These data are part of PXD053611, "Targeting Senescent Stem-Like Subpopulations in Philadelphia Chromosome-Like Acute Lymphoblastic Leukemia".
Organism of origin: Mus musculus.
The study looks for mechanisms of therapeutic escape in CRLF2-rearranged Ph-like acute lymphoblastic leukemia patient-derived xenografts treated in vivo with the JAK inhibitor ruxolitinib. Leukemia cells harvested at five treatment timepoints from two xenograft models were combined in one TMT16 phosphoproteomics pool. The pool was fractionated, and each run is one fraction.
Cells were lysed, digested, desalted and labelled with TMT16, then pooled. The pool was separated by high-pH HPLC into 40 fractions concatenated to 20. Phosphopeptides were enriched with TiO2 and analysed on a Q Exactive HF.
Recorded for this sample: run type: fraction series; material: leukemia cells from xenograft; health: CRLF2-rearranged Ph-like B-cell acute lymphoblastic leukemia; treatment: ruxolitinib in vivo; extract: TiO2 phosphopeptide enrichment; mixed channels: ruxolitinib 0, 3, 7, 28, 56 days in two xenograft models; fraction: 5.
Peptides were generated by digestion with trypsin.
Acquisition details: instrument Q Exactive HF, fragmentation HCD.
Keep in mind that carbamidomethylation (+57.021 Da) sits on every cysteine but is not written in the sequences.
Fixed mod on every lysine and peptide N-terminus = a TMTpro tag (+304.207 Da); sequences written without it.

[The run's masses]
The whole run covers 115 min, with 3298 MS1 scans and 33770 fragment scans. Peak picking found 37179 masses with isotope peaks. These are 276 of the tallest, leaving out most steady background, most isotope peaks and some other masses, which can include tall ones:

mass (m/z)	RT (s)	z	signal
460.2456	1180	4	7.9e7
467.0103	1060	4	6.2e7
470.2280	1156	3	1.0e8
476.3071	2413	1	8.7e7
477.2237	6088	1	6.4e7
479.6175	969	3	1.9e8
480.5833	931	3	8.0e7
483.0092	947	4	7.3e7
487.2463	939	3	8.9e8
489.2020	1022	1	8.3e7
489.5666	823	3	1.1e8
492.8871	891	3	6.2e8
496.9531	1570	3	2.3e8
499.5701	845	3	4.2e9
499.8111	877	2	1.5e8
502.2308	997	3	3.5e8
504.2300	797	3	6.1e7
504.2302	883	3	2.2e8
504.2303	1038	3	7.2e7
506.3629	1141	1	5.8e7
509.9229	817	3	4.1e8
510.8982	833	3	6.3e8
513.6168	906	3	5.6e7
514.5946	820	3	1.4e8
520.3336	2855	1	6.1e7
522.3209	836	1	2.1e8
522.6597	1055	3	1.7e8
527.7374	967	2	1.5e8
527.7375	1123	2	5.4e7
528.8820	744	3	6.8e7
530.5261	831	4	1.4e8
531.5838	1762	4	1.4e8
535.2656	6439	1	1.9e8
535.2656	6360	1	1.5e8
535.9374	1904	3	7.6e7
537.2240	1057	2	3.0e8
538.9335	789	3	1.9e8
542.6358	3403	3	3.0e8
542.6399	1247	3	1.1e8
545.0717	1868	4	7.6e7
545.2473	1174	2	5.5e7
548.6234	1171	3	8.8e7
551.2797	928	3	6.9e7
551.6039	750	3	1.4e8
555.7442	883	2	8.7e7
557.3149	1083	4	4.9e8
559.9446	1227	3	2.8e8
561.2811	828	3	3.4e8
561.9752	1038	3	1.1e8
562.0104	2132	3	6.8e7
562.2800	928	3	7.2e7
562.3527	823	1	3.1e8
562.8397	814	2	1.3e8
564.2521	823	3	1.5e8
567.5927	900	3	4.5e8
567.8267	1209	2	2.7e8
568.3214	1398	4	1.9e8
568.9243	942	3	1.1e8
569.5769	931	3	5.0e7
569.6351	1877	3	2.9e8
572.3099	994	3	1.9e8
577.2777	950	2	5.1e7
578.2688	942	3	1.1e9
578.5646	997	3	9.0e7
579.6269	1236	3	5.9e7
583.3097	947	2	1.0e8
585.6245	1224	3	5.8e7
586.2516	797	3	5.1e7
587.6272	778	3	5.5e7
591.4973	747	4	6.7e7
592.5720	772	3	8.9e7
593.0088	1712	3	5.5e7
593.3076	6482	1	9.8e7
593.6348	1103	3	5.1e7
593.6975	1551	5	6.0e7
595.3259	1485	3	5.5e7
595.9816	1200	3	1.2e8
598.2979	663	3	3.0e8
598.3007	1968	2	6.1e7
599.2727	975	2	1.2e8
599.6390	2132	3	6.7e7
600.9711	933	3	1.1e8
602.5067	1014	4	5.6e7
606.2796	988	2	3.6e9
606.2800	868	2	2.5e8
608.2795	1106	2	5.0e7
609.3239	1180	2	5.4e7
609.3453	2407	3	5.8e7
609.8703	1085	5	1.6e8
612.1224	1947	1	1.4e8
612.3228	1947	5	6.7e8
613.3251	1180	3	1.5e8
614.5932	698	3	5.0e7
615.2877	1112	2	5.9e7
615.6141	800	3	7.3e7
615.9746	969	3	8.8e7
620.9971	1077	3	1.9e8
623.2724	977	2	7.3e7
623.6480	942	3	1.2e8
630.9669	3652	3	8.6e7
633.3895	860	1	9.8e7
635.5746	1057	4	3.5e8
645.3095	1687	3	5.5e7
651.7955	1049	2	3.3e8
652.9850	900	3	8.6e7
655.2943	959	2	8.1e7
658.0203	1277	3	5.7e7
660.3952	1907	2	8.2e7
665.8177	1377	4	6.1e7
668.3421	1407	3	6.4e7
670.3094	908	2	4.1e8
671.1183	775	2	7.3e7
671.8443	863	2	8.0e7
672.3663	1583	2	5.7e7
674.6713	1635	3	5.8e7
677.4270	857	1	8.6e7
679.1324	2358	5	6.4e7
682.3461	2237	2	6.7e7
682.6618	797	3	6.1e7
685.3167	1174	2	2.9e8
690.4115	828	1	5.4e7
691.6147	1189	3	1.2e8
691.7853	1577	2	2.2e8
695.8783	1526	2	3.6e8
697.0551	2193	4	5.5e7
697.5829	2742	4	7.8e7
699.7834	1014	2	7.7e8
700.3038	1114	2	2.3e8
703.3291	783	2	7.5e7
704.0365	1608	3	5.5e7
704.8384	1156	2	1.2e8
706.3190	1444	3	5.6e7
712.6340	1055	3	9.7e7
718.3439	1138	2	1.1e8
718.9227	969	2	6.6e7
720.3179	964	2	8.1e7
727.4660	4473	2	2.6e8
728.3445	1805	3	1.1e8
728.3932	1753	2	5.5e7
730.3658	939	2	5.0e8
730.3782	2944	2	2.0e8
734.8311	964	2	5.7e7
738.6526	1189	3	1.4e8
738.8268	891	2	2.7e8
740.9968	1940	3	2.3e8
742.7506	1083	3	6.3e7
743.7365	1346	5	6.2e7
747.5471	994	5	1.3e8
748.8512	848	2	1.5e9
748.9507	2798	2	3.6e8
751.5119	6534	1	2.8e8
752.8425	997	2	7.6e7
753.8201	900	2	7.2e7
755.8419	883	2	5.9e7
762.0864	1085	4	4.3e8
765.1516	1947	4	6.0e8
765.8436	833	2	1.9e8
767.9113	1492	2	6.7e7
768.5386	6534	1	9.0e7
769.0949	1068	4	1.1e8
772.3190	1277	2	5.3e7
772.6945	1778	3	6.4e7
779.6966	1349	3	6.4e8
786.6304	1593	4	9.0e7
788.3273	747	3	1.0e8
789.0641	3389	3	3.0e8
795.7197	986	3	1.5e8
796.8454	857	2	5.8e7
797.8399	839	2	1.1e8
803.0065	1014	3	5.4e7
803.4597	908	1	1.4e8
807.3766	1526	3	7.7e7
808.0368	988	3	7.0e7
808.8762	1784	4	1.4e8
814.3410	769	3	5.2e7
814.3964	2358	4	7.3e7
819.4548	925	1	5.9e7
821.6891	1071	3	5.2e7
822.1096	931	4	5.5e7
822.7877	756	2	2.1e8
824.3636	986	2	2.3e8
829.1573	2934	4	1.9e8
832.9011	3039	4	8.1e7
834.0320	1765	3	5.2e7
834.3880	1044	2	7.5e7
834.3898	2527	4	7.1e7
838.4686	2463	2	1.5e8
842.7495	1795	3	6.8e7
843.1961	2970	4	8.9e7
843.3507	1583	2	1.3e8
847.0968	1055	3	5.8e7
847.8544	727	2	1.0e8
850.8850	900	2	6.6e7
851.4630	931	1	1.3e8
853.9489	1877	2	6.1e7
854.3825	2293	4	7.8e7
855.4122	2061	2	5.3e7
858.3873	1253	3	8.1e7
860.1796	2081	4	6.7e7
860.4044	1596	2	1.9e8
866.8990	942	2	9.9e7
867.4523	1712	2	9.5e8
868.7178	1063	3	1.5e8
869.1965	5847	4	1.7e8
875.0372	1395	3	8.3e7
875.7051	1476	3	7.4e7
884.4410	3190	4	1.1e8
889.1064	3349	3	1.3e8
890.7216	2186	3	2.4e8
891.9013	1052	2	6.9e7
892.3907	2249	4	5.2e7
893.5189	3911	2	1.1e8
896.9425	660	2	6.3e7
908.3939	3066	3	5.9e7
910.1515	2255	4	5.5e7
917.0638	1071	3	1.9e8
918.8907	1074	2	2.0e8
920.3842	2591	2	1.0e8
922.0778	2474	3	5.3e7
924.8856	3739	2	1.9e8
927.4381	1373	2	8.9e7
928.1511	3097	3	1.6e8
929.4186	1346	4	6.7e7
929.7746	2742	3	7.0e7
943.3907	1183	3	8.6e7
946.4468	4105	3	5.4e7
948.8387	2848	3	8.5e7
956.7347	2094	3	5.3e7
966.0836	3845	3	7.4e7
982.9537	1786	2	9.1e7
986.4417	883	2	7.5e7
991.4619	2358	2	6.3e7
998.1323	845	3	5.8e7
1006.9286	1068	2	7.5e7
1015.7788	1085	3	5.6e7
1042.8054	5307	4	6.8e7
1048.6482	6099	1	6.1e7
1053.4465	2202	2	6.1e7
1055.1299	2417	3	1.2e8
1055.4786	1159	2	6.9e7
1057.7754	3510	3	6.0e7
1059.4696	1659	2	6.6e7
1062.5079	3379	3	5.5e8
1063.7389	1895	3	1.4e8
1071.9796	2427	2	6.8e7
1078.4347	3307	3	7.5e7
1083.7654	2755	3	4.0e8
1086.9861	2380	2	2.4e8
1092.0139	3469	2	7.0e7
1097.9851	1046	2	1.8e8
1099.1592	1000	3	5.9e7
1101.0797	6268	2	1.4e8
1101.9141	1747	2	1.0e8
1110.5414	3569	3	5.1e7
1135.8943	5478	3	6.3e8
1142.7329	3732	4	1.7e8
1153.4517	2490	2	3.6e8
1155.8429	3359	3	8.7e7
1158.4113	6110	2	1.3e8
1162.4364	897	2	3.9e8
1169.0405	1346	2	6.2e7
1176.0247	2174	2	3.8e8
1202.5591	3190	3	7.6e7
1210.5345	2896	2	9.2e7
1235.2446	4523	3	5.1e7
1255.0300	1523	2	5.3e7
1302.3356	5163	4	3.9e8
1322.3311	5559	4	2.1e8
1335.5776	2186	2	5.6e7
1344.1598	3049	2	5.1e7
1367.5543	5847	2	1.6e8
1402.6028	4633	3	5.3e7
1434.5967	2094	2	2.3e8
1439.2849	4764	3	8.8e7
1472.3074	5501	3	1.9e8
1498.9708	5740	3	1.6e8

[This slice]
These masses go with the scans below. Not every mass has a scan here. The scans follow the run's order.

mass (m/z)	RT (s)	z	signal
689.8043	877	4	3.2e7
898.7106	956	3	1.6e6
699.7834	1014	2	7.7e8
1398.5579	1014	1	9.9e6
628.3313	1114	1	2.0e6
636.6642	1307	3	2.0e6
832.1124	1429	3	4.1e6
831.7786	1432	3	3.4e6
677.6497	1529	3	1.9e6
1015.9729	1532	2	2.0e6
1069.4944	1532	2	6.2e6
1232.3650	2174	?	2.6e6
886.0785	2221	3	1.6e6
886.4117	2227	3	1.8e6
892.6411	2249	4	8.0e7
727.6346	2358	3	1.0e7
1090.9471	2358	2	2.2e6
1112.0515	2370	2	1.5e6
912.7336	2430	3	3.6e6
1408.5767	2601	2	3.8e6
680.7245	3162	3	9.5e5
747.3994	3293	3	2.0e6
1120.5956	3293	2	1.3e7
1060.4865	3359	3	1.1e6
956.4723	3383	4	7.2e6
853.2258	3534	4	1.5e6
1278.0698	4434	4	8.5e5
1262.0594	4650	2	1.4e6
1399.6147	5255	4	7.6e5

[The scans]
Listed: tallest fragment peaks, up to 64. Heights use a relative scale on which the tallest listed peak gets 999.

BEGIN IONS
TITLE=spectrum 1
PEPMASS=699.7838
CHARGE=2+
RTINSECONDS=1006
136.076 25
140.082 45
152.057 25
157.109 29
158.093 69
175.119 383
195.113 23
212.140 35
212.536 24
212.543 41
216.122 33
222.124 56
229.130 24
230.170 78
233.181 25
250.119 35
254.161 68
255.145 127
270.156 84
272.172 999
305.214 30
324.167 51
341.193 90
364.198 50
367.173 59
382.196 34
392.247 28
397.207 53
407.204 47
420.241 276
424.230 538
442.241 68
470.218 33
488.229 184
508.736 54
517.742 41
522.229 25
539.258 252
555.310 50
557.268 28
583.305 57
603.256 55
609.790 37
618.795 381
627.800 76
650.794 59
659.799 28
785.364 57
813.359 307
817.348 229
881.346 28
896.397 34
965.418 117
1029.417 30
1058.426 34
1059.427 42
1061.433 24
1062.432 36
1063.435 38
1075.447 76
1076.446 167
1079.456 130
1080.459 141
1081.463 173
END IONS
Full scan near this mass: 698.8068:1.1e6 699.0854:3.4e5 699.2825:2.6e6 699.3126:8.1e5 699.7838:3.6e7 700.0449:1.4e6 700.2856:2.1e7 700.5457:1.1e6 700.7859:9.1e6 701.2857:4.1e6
Likeliest peptide: DYDDM[+15.9949]S[+79.9663]PR
Confidence: high
Not ruled out: none found
Fragment ions:
ion	m/z
immonium Y	136.076
y1-H2O	157.109
y1-NH3	158.093
y1	175.119
y2-H2O	254.161
y2-NH3	255.145
y2	272.172
whole tag	305.214
y3-H3PO4	341.193
a1	392.247
b1	420.241
y4-H3PO4	488.229
a2	555.310
b2	583.305
y5-H3PO4	603.256
prec-H3PO4^2+	650.794
a4	785.364
b4	813.359
y7-H3PO4	881.346
b5-CH4SO	896.397
b6-H3PO4	1029.417

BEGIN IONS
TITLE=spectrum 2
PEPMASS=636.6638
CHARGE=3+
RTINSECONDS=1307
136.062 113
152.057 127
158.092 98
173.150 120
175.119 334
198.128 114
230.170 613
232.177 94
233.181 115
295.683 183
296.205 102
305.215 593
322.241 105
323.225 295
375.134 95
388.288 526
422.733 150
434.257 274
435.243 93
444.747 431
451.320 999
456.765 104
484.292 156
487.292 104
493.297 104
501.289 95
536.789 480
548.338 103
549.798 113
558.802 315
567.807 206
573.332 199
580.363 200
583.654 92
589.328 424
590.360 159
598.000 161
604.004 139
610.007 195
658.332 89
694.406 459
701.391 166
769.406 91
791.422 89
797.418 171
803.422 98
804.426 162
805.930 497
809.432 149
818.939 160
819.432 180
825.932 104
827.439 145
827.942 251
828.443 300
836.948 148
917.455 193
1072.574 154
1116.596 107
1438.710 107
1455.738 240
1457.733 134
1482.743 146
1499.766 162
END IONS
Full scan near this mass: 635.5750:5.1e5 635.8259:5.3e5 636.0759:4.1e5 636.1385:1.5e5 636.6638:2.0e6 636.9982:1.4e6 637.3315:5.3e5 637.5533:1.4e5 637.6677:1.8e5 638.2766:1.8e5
Likeliest peptide: ERQTS[+79.9663]LDNEK
Confidence: medium
Not ruled out: ERQT[+79.9663]SLDNEK (very low)
Fragment ions (best match):
ion	m/z
b2^2+	295.683
whole tag	305.215
b1	434.257
b5-H3PO4^2+	444.747
y1	451.320
b6-H3PO4^2+	501.289
b7-H3PO4^2+	558.802
b2-NH3	573.332
y2	580.363
b2	590.360
prec-H3PO4^3+	604.004
y3	694.406
b3-NH3	701.391
y4-H2O	791.422
y4	809.432
b7-H3PO4	1116.596

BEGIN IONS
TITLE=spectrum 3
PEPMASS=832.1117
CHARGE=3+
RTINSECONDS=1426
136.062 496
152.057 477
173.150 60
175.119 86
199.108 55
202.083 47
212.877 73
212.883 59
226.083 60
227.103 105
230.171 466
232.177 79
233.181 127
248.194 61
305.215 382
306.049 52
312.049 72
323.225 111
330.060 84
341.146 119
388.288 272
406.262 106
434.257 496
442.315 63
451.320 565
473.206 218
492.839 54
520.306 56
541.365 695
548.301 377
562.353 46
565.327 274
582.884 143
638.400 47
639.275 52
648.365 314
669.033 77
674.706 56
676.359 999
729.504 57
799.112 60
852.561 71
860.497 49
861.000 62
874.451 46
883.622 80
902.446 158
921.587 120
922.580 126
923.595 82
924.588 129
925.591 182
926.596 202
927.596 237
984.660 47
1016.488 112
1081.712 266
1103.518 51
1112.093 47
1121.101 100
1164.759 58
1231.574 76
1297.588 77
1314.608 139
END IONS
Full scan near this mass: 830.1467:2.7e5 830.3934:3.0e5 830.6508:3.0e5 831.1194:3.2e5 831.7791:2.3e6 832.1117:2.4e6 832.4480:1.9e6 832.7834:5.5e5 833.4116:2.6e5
Likeliest peptide: ENQPEDRGT[+79.9663]PTKK at M+2
Confidence: fairly high
Not ruled out: none found
Fragment ions:
ion	m/z
internal PT	199.108
internal PE	227.103
whole tag	305.215
a1	406.262
b1	434.257
y2^2+	442.315
y1	451.320
y3^2+	492.839
a2	520.306
y4^2+	541.365
b2	548.301
y5-H3PO4^2+	582.884
a3	648.365
b3	676.359
y2	883.622
b5	902.446
y5-H3PO4	1164.759

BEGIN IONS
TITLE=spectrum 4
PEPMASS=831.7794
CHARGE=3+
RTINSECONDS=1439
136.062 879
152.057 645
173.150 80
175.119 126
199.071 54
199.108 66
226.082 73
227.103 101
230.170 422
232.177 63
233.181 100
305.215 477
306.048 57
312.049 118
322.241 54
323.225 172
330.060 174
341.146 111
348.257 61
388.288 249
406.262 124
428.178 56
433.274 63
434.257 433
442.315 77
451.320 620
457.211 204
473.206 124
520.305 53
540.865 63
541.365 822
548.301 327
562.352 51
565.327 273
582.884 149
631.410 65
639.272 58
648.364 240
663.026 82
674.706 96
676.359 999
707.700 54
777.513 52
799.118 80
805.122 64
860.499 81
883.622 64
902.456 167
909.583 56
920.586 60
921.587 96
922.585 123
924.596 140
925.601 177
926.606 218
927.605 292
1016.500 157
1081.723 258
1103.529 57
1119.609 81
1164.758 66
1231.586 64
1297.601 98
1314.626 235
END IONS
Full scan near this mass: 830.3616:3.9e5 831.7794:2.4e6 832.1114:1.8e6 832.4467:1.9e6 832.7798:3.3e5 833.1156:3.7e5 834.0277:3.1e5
Likeliest peptide: ENQPEDRGT[+79.9663]PTKK at M+1
Confidence: fairly high
Not ruled out: none found
Fragment ions:
ion	m/z
whole tag	305.215
a1	406.262
b1	434.257
y2^2+	442.315
y1	451.320
a2	520.305
y4^2+	541.365
b2	548.301
y5-H3PO4^2+	582.884
internal PTK	631.410
a3	648.364
b3	676.359
y2	883.622
b5	902.456
y4	1081.723
y5-H3PO4	1164.758

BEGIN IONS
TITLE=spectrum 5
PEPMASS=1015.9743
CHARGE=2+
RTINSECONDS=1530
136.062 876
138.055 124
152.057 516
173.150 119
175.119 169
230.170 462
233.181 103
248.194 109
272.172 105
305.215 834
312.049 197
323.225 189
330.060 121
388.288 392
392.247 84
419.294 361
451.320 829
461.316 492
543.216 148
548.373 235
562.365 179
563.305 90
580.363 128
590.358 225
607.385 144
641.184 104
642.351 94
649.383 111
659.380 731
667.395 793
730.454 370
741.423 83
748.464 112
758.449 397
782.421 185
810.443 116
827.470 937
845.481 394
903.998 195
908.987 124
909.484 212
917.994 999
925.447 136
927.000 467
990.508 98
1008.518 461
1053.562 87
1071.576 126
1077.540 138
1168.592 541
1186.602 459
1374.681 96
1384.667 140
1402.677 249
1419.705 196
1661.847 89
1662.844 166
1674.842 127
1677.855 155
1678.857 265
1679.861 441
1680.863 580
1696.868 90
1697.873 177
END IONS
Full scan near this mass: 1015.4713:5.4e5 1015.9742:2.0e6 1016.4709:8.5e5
Likeliest peptide: RES[+79.9663]VS[+79.9663]PEDSEK
Confidence: high
Not ruled out: none found
Fragment ions:
ion	m/z
whole tag	305.215
y1	451.320
b1	461.316
a2	562.365
y2	580.363
b2	590.358
y3-H2O	649.383
b3-H3PO4	659.380
y3	667.395
b4-H3PO4	758.449
y4	782.421
b5-H3PO4	925.447
y6-H2O	990.508
y6	1008.518
y7-H3PO4	1077.540

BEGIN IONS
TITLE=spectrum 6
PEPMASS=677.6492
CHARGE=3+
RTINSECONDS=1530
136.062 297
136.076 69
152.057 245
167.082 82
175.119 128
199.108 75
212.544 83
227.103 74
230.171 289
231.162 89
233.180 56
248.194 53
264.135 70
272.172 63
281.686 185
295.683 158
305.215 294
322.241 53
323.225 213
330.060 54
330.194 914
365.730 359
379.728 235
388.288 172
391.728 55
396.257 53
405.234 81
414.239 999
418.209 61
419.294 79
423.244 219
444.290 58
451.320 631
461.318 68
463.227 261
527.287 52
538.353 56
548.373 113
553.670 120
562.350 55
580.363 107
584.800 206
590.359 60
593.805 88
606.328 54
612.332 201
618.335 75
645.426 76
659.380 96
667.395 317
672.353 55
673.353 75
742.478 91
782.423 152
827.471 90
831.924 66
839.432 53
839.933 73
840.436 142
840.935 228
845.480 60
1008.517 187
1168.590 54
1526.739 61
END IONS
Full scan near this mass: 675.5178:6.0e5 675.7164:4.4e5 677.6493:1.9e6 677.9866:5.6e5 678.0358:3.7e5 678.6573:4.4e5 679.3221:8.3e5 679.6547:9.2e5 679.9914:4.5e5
The same neutral mass as scan 5, in a different charge state and at about the same time. Shared peaks include that scan's b1, b2, y1, y2, y3, y4 and y6.
Likeliest peptide: RES[+79.9663]VS[+79.9663]PEDSEK
Confidence: high
Not ruled out: none found
Fragment ions:
ion	m/z
b1^2+	231.162
b2^2+	295.683
whole tag	305.215
b3-H3PO4^2+	330.194
b4-H3PO4^2+	379.728
y1	451.320
b1	461.318
b5-H3PO4^2+	463.227
y2-H2O	562.350
y2	580.363
b2	590.359
b3-H3PO4	659.380
y3	667.395
y4	782.423
y6	1008.517

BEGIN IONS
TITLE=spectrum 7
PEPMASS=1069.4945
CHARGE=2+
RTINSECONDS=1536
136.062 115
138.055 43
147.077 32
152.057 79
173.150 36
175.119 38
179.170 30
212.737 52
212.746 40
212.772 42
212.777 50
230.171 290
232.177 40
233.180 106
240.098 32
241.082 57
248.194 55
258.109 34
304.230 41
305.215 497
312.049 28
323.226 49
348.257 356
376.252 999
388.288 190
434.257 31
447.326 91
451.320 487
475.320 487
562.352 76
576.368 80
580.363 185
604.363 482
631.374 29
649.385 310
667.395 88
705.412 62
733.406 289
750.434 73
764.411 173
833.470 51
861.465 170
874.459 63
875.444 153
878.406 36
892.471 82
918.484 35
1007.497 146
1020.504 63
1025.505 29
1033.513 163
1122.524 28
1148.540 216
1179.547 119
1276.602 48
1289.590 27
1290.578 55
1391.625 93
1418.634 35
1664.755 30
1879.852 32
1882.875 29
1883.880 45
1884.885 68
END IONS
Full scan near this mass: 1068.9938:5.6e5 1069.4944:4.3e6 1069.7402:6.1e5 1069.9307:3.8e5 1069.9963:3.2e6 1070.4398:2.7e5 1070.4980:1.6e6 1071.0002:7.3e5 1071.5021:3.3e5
Likeliest peptide: AVEEQGDDQDS[+79.9663]EK
Confidence: high
Not ruled out: none found
Fragment ions:
ion	m/z
internal EQ-H2O	240.098
internal EQ	258.109
whole tag	305.215
a1	348.257
b1	376.252
a2	447.326
y1	451.320
b2	475.320
y2-H2O	562.352
a3	576.368
y2	580.363
b3	604.363
y3-H3PO4	649.385
a4	705.412
b4	733.406
y4-H3PO4	764.411
a5	833.470
b5	861.465
y5-H3PO4	892.471
b6	918.484
y6-H3PO4	1007.497
prec-H3PO4^2+	1020.504
b7	1033.513
y7-H3PO4	1122.524
b8	1148.540
y8-H3PO4	1179.547
b9	1276.602
b10	1391.625
y12-H3PO4	1664.755

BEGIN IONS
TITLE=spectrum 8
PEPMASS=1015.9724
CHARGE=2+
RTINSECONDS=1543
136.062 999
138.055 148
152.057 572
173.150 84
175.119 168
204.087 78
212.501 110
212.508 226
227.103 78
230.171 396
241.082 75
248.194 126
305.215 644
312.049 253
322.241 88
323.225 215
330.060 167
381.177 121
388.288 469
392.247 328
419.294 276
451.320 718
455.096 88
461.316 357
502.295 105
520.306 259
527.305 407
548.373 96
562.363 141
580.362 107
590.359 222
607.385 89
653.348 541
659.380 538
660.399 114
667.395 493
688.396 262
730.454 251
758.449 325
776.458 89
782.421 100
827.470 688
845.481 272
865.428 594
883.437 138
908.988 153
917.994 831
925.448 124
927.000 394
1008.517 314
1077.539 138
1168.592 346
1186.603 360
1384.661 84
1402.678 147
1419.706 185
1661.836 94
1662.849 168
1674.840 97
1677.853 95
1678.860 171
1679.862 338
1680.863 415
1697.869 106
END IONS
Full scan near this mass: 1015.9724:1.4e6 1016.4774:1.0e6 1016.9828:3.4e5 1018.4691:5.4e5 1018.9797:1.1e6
Same precursor as scan 5 and at about the same time. Recurring here: that scan's b1, b2, y1, y2, y3, y4 and y6.
Likeliest peptide: RES[+79.9663]VS[+79.9663]PEDSEK
Confidence: high
Not ruled out: none found
Fragment ions:
ion	m/z
whole tag	305.215
y1	451.320
b1	461.316
a2	562.363
y2	580.362
b2	590.359
b3-H3PO4	659.380
y3	667.395
b4-H3PO4	758.449
y4	782.421
b5-H3PO4	925.448
y6	1008.517
y7-H3PO4	1077.539

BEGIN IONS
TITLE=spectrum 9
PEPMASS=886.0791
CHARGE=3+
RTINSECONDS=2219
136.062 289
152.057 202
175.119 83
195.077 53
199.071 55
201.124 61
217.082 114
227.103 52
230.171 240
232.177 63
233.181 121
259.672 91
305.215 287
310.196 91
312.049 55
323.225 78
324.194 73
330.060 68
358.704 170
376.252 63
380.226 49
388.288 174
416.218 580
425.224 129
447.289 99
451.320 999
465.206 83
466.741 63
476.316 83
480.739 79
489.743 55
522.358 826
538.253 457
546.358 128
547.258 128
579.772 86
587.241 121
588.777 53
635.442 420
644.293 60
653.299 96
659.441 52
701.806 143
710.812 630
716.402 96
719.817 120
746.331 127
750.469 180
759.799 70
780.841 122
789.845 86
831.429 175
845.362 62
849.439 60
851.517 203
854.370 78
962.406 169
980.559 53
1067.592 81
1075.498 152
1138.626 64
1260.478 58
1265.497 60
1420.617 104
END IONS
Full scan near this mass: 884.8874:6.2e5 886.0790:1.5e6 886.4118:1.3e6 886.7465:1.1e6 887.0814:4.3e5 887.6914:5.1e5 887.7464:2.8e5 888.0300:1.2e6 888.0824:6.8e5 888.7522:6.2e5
Likeliest peptide: GRES[+79.9663]DEDTEDASETDLAK
Confidence: high
Not ruled out: none found
Fragment ions:
ion	m/z
internal DT-H2O	199.071
internal DT	217.082
b2^2+	259.672
whole tag	305.215
b3^2+	324.194
b4-H3PO4^2+	358.704
b5-H3PO4^2+	416.218
y1	451.320
b5^2+	465.206
b6-H3PO4^2+	480.739
y2	522.358
b7-H3PO4^2+	538.253
b7^2+	587.241
b8-H3PO4^2+	588.777
y3	635.442
b9-H3PO4^2+	653.299
b10-H3PO4^2+	710.812
b4-H3PO4	716.402
b11-H3PO4^2+	746.331
y4	750.469
b10^2+	759.799
b12-H3PO4^2+	789.845
b5-H3PO4	831.429
y5	851.517
b13-H3PO4^2+	854.370
b15-H3PO4^2+	962.406
y6	980.559
y7	1067.592
b7-H3PO4	1075.498
y8	1138.626
b10-H3PO4	1420.617

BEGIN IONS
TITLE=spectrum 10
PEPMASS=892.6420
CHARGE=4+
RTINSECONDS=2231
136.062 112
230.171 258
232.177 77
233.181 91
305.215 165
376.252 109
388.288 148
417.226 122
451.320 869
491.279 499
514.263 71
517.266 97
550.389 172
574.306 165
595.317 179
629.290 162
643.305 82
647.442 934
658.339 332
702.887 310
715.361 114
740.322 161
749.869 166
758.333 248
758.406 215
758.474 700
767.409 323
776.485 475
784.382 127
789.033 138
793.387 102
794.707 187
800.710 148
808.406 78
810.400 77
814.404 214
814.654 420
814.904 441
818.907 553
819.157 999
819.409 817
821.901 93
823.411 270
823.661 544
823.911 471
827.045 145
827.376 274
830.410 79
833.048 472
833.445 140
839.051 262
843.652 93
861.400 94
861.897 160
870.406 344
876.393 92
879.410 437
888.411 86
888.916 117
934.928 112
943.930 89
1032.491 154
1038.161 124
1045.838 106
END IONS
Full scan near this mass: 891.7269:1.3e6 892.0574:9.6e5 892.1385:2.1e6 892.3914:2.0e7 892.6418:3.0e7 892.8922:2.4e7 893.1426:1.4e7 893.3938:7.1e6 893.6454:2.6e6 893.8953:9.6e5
Likeliest peptide: none found

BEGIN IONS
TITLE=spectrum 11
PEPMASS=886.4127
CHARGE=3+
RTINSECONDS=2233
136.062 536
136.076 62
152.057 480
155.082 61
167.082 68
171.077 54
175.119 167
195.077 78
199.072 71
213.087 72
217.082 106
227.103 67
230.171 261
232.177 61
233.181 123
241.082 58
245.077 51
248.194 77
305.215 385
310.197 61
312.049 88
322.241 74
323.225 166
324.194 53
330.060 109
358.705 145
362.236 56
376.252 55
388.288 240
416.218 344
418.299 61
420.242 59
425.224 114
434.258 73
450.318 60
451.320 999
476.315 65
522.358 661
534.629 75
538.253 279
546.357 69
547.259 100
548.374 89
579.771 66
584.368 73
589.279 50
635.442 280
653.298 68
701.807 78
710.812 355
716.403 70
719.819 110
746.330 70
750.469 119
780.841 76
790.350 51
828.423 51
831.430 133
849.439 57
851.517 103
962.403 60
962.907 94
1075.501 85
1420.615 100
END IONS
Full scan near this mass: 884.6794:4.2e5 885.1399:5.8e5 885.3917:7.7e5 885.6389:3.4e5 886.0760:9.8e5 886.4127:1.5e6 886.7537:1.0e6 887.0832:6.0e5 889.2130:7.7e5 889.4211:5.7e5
Likeliest peptide: GRES[+79.9663]DEDTEDASETDLAK at M+1
Confidence: high
Not ruled out: none found
Fragment ions:
ion	m/z
internal DT-H2O	199.072
internal DT	217.082
internal DE	245.077
whole tag	305.215
b3^2+	324.194
b4-H3PO4^2+	358.705
b1	362.236
b5-H3PO4^2+	416.218
y1	451.320
y2	522.358
b7-H3PO4^2+	538.253
y3	635.442
b9-H3PO4^2+	653.298
b10-H3PO4^2+	710.812
b4-H3PO4	716.403
b11-H3PO4^2+	746.330
y4	750.469
b5-H3PO4	831.430
y5	851.517
b15-H3PO4^2+	962.403
b15-H3PO4^2+ M+1	962.907
b7-H3PO4	1075.501
b10-H3PO4	1420.615

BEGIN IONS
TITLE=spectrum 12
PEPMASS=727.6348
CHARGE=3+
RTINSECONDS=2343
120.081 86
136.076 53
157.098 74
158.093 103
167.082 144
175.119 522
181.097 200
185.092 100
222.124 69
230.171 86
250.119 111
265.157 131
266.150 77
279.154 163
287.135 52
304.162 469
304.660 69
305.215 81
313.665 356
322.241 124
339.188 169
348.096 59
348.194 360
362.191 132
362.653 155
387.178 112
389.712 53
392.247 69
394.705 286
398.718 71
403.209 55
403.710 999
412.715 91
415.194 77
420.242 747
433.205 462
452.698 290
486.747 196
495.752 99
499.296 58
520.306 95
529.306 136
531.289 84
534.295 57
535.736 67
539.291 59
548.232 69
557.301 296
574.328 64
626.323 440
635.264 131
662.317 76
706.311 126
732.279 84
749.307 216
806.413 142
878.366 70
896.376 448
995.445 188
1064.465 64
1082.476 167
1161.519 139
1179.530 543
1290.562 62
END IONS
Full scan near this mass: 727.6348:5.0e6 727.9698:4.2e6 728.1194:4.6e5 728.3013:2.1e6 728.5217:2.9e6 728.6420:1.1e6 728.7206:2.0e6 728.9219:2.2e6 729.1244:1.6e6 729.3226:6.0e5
Likeliest peptide: DHS[+79.9663]PT[+79.9663]PSVFNSDEER
Confidence: high
Not ruled out: none found
Fragment ions:
ion	m/z
immonium F	120.081
internal PS-CO	157.098
y1-NH3	158.093
internal PS-H2O	167.082
y1	175.119
internal PS	185.092
b2^2+	279.154
y2-NH3	287.135
y2	304.162
whole tag	305.215
b3-H3PO4^2+	313.665
b4-H3PO4^2+	362.191
b3^2+	362.653
a1	392.247
y3-H2O	415.194
b1	420.242
y3	433.205
b5-H3PO4^2+	452.698
a2	529.306
b2-H2O	539.291
y4	548.232
b2	557.301
b3-H3PO4	626.323
y5	635.264
y6-NH3	732.279
y6	749.307
y7-H2O	878.366
y7	896.376
y8	995.445
y9-H2O	1064.465
y9	1082.476
y10-H2O	1161.519
y10	1179.530

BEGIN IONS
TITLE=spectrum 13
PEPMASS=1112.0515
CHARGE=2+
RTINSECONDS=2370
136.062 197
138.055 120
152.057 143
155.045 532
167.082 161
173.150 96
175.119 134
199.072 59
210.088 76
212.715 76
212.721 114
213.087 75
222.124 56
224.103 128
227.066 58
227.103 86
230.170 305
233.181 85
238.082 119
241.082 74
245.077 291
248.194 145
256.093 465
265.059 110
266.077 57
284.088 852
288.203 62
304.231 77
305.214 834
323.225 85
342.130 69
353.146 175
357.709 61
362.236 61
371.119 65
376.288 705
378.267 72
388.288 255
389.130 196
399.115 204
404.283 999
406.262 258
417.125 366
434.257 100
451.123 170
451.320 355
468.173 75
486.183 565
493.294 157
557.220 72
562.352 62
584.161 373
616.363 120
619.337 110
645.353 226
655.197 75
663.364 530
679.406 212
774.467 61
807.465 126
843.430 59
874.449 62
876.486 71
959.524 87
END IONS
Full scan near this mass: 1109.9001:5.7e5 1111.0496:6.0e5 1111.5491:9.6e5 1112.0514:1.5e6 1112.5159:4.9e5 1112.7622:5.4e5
Likeliest peptide: VPDEEATTTS[+79.9663]GAGGNK at M+1
Confidence: low
Not ruled out: VPDEEAT[+79.9663]TTSGAGGNK at M+1 (very low); VPDEEATT[+79.9663]TSGAGGNK at M+1 (very low)
Fragment ions (best match):
ion	m/z
whole tag	305.214
internal PDE	342.130
a1	376.288
b1	404.283
y1	451.320
b3	616.363
y4	679.406
y6	807.465
b5	874.449
y7-H3PO4	876.486

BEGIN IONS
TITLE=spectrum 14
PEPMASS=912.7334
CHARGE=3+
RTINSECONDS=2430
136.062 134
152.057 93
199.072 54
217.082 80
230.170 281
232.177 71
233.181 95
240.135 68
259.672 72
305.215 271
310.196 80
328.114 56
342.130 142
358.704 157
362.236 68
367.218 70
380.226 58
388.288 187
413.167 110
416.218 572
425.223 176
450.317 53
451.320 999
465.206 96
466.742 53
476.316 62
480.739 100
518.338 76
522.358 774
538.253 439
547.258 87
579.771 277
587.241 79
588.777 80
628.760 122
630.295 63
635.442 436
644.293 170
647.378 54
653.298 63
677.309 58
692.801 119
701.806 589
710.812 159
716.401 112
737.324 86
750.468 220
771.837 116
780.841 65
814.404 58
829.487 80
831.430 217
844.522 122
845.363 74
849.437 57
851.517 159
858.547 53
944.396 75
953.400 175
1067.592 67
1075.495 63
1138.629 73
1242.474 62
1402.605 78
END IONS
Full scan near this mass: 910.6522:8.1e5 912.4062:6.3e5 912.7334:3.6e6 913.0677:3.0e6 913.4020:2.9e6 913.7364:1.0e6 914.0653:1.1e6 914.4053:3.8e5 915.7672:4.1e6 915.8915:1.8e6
Relative to scan 9, this peptide measures about 79.96 Da heavier. The peaks in common include scan 9's b2^2+, b5^2+, b7^2+, y1, y2, y3, y4 and y5.
Likeliest peptide: GRES[+79.9663]DEDTEDAS[+79.9663]ETDLAK
Confidence: low
Not ruled out: GRES[+79.9663]DEDT[+79.9663]EDASETDLAK (very low)
Fragment ions (best match):
ion	m/z
internal DT-H2O	199.072
internal DT	217.082
b2^2+	259.672
whole tag	305.215
b4-H3PO4^2+	358.704
b1	362.236
b5-H3PO4^2+	416.218
y1	451.320
b5^2+	465.206
b6-H3PO4^2+	480.739
b2	518.338
y2	522.358
b7-H3PO4^2+	538.253
b7^2+	587.241
b8-H3PO4^2+	588.777
b8-H2O^2+	628.760
y3	635.442
b3	647.378
b9-H3PO4^2+	653.298
b10-H3PO4^2+	710.812
b4-H3PO4	716.401
y4	750.468
b5-H3PO4	831.430
y5	851.517
y14-NH3^2+	953.400
b7-H3PO4	1075.495

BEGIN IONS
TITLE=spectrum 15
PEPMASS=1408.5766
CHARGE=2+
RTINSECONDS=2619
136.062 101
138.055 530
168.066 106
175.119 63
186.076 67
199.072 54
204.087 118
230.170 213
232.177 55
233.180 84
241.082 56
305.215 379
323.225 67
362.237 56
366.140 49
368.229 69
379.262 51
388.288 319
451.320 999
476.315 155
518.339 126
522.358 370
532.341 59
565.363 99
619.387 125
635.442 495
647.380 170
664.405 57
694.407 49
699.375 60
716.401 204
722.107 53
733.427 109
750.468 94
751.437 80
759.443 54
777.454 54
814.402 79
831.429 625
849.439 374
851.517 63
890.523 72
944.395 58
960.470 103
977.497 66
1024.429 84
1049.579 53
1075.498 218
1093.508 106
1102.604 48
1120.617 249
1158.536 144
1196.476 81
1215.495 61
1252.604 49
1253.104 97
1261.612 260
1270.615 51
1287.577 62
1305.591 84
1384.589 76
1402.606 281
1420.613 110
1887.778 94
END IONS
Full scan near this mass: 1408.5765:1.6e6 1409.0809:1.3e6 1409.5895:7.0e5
Likeliest peptide: no confident match

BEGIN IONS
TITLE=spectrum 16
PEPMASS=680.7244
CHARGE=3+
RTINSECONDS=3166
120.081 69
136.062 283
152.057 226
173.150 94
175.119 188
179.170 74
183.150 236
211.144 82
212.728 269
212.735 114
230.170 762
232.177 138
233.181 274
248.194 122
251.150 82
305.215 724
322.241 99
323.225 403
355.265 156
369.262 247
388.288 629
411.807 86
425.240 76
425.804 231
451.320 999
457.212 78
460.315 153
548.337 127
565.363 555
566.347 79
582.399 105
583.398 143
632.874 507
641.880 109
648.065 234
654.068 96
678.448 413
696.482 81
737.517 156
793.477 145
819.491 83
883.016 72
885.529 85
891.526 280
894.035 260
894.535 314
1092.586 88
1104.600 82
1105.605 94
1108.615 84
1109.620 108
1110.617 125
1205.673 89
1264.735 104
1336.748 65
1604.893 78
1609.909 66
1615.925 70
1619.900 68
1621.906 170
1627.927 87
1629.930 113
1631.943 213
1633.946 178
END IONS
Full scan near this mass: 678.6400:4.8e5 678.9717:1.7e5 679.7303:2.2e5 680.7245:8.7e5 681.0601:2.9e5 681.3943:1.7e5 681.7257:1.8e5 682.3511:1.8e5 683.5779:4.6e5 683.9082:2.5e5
Likeliest peptide: KIS[+79.9663]TEDINK
Confidence: fairly high
Not ruled out: none found
Fragment ions:
ion	m/z
whole tag	305.215
b1^2+	369.262
b2^2+	425.804
y1	451.320
b3-H3PO4^2+	460.315
y2-NH3	548.337
y2	565.363
b6-H3PO4^2+	632.874
prec-H3PO4^3+	648.065
y3	678.448
b1	737.517
y4	793.477
y7-H3PO4	1092.586
y8-H3PO4	1205.673
b6-H3PO4	1264.735

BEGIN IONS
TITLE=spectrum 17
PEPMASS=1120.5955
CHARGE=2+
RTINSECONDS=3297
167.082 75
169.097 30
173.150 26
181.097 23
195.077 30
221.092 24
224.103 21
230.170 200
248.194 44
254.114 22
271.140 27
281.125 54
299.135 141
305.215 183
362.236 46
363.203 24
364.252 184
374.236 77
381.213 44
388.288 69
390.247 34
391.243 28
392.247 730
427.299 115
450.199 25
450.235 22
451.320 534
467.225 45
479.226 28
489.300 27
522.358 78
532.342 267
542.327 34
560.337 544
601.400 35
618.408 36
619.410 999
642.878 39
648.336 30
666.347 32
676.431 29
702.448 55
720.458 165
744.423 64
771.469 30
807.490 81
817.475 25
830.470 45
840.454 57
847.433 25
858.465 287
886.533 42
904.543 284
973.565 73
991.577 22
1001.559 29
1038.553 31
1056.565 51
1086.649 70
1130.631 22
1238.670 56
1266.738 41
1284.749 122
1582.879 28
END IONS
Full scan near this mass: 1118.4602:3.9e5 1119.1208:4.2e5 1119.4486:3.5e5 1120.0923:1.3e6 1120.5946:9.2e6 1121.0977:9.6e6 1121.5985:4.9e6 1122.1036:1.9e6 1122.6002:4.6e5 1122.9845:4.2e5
Likeliest peptide: SPAPSNPTLS[+79.9663]PSTPAK
Confidence: high
Not ruled out: none found
Fragment ions:
ion	m/z
internal PA	169.097
internal PSN-H2O	281.125
internal PSN	299.135
whole tag	305.215
a1	364.252
b1	392.247
y1	451.320
internal PAPSN	467.225
b2	489.300
y2	522.358
a3	532.342
b3-H2O	542.327
b3	560.337
y3-H2O	601.400
y3	619.410
y10-H3PO4^2+	642.878
y4-H2O	702.448
y4	720.458
b5	744.423
y5	807.490
a6	830.470
b6-H2O	840.454
b6	858.465
y6-H2O	886.533
y6	904.543
y7-H3PO4	973.565
b8-H2O	1038.553
b8	1056.565
y8-H3PO4	1086.649
b10-H3PO4	1238.670
y10-H3PO4	1284.749
y13-H3PO4	1582.879

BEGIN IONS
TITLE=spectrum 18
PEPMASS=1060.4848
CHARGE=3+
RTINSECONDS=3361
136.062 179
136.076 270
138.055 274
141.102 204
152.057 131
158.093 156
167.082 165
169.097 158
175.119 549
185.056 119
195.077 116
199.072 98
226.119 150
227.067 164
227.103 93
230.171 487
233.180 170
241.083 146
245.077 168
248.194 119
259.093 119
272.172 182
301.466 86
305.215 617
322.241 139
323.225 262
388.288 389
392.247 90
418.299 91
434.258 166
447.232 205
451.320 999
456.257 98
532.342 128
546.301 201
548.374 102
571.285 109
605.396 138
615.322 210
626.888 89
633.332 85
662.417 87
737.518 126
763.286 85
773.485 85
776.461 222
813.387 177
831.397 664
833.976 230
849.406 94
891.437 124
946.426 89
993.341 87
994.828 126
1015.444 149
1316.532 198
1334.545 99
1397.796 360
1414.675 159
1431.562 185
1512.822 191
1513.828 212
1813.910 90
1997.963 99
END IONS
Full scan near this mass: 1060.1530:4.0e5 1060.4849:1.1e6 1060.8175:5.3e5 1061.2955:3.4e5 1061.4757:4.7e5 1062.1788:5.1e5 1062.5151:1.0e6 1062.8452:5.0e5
Likeliest peptide: KFPDRLADDEGDS[+79.9663]DSES[+79.9663]VGQSR at M+1
Confidence: low
Not ruled out: KFPDRLADDEGDS[+79.9663]DS[+79.9663]ESVGQSR at M+1 (low)
Fragment ions (best match):
ion	m/z
y1-NH3	158.093
y1	175.119
whole tag	305.215
y4	447.232
internal DRLA	456.257
y5	546.301
y6-H3PO4	615.322
b5^2+	626.888
b1	737.518
b8^2+	776.461
y8-H3PO4	831.397
b9^2+	833.976
y9-H3PO4	946.426

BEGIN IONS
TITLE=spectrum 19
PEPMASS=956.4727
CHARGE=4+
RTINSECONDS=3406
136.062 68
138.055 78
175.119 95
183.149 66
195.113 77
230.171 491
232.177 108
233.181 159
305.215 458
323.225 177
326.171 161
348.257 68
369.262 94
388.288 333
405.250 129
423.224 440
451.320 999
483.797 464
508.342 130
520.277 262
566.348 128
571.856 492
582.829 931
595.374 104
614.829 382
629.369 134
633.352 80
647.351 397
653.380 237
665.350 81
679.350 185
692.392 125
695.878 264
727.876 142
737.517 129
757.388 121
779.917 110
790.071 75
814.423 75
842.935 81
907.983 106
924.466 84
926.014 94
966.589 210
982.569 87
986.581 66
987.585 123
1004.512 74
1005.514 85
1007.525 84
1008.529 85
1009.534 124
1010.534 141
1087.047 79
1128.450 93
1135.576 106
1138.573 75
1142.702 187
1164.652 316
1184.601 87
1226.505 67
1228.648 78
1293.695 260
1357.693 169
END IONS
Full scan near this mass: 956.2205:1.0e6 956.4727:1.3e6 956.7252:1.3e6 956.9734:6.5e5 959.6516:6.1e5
Likeliest peptide: KNDM[+15.9949]DEPPPLDYGS[+79.9663]GEDDGKSDK at M+1
Confidence: high
Not ruled out: none found
Fragment ions:
ion	m/z
internal PP	195.113
whole tag	305.215
internal PLD	326.171
b1^2+	369.262
internal PPPL	405.250
internal PPLD	423.224
y1	451.320
b3^2+	483.797
y9^3+	520.277
y2	566.348
y5^2+	571.856
b5^2+	614.829
y6^2+	629.369
y3	653.380
b6^2+	679.350
internal DGKS	692.392
b7^2+	727.876
b1	737.517
y9^2+	779.917
y10-H3PO4^2+	814.423
y11-H3PO4^2+	842.935
y12-H3PO4^2+	924.466
b3	966.589
y15-H3PO4^2+	1087.047
y16-H3PO4^2+	1135.576
y5	1142.702
b5-CH4SO	1164.652
b5	1228.648
b6-CH4SO	1293.695
b6	1357.693

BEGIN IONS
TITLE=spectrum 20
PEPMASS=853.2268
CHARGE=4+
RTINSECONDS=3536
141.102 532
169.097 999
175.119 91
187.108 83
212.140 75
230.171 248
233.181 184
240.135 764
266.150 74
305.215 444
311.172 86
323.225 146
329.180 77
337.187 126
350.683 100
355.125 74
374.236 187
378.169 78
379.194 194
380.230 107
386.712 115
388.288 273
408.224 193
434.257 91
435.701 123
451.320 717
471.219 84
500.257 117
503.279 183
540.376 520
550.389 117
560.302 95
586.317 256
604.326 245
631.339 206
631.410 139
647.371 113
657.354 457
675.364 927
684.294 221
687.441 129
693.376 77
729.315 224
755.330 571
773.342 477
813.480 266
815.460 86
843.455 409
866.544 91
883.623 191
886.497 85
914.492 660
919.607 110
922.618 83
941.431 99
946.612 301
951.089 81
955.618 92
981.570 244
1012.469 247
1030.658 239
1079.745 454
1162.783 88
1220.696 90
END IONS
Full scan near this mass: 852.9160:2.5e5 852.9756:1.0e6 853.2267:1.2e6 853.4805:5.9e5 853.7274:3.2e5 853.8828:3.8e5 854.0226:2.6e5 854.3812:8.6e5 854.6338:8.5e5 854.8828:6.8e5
Likeliest peptide: S[+79.9663]ETAPAAPAAPAPAEKT[+79.9663]PVKK at M+1
Confidence: high
Not ruled out: none found
Fragment ions:
ion	m/z
internal AP-CO	141.102
internal AP	169.097
internal APA	240.135
internal PAP	266.150
whole tag	305.215
internal APAA	311.172
internal PAAP	337.187
internal PAAPA	408.224
y1	451.320
b2-H3PO4	503.279
y4^2+	540.376
b3-H3PO4	604.326
b4-H3PO4	675.364
b3-H2O	684.294
b4-H2O	755.330
b4	773.342
b6-H3PO4	843.455
y2	883.623
b7-H3PO4	914.492
b6	941.431
y9-H3PO4^2+	946.612
b7	1012.469
y11-H3PO4^2+	1030.658
y4	1079.745
y5-H3PO4	1162.783

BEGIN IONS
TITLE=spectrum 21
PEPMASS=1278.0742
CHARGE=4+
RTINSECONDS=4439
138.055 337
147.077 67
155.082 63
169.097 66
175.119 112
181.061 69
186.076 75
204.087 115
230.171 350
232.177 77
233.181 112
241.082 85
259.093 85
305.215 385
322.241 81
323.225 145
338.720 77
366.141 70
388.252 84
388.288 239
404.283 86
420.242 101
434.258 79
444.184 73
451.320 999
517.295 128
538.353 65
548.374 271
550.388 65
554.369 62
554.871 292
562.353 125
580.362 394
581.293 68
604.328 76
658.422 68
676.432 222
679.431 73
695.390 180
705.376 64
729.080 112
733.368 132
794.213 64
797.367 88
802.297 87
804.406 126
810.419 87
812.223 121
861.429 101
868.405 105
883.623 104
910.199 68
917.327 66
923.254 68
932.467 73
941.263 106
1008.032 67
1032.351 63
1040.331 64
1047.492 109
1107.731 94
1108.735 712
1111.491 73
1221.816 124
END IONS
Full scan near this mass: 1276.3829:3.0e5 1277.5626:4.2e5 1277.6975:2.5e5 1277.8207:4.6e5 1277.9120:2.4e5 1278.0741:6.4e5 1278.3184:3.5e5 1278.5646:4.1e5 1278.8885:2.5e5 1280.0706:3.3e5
Likeliest peptide: M[+15.9949]ESEAGADDS[+79.9663]AEEGDLLDDDDNEDRGDDQLELKDDEK at M+2
Confidence: low
Not ruled out: none found
Fragment ions:
ion	m/z
whole tag	305.215
internal DRGD	444.184
y1	451.320
b2-CH4SO	517.295
y2-H2O	562.353
y2	580.362
b2	581.293
b3-CH4SO	604.328
y3	695.390
b4-CH4SO	733.368
b4	797.367
b5-CH4SO	804.406
y4	810.419
b6-CH4SO	861.429
b5	868.405
b7-CH4SO	932.467
b8-CH4SO	1047.492
b8	1111.491

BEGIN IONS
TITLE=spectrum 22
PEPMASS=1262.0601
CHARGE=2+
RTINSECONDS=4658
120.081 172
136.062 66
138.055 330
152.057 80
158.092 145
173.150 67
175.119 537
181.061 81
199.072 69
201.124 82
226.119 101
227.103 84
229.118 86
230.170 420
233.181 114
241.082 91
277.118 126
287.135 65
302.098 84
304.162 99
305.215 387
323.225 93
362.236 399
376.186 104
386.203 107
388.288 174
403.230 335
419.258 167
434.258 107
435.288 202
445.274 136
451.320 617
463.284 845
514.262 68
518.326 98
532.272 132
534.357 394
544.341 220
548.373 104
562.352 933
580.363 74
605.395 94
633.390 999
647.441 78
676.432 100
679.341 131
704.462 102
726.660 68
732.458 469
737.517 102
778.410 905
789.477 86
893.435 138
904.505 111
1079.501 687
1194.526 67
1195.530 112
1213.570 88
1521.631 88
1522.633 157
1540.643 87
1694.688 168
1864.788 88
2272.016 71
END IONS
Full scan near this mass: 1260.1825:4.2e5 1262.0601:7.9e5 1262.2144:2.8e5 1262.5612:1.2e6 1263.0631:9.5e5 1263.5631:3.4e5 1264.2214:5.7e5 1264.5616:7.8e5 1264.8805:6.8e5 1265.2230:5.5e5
Likeliest peptide: GTVAVGDS[+79.9663]EEDGEDVFEVER
Confidence: high
Not ruled out: none found
Fragment ions:
ion	m/z
immonium F	120.081
y1-NH3	158.092
y1	175.119
internal TV	201.124
internal EV	229.118
internal FE	277.118
y2-NH3	287.135
internal EDG	302.098
y2	304.162
whole tag	305.215
b1	362.236
internal VFE	376.186
y3-NH3	386.203
y3	403.230
a2	435.288
b2-H2O	445.274
b2	463.284
y4-H2O	514.262
y4	532.272
a3	534.357
b3-H2O	544.341
b3	562.352
a4	605.395
b4	633.390
y5	679.341
a5	704.462
b5	732.458
y6	778.410
b6	789.477
y7	893.435
b7	904.505
y9	1079.501
y10	1194.526
y13-H3PO4	1521.631
y13-H3PO4 M+1	1522.633

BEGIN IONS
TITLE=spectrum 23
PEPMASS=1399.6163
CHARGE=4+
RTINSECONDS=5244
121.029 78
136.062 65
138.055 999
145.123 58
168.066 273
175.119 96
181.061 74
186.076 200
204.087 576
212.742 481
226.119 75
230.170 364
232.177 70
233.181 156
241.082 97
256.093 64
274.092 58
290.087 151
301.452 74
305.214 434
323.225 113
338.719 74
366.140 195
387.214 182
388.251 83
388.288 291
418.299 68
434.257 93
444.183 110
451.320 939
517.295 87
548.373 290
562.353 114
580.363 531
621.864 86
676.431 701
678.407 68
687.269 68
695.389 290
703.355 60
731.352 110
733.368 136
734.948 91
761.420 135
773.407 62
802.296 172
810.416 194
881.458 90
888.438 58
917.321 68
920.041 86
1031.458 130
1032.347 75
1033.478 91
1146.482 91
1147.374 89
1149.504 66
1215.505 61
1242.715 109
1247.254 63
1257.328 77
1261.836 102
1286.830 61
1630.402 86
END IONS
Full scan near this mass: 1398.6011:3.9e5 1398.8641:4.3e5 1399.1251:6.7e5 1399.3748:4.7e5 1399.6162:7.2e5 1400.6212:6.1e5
Likeliest peptide: unknown

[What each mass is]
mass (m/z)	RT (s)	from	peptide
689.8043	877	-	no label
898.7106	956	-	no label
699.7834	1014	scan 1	DYDDM[+15.9949]S[+79.9663]PR
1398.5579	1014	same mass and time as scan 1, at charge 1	DYDDM[+15.9949]S[+79.9663]PR
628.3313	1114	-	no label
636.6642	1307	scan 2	ERQTS[+79.9663]LDNEK (site uncertain)
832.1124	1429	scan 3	ENQPEDRGT[+79.9663]PTKK at M+2
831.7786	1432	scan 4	ENQPEDRGT[+79.9663]PTKK at M+1
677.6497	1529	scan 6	RES[+79.9663]VS[+79.9663]PEDSEK
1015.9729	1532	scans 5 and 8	RES[+79.9663]VS[+79.9663]PEDSEK
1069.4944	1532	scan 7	AVEEQGDDQDS[+79.9663]EK
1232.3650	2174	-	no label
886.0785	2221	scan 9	GRES[+79.9663]DEDTEDASETDLAK
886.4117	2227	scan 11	GRES[+79.9663]DEDTEDASETDLAK at M+1
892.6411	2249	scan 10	no label
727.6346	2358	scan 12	DHS[+79.9663]PT[+79.9663]PSVFNSDEER
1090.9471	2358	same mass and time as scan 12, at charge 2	DHS[+79.9663]PT[+79.9663]PSVFNSDEER
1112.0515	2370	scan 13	VPDEEATTTS[+79.9663]GAGGNK at M+1 (only a guess)
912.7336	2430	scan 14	GRES[+79.9663]DEDTEDAS[+79.9663]ETDLAK (site uncertain)
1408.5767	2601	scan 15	no label
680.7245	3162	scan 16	KIS[+79.9663]TEDINK
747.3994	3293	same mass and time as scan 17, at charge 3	SPAPSNPTLS[+79.9663]PSTPAK
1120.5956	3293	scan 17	SPAPSNPTLS[+79.9663]PSTPAK
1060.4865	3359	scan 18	KFPDRLADDEGDS[+79.9663]DSES[+79.9663]VGQSR at M+1 (site uncertain)
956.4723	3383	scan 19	KNDM[+15.9949]DEPPPLDYGS[+79.9663]GEDDGKSDK at M+1
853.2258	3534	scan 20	S[+79.9663]ETAPAAPAAPAPAEKT[+79.9663]PVKK at M+1
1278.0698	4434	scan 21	M[+15.9949]ESEAGADDS[+79.9663]AEEGDLLDDDDNEDRGDDQLELKDDEK at M+2 (uncertain)
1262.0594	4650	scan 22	GTVAVGDS[+79.9663]EEDGEDVFEVER
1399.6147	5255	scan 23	no label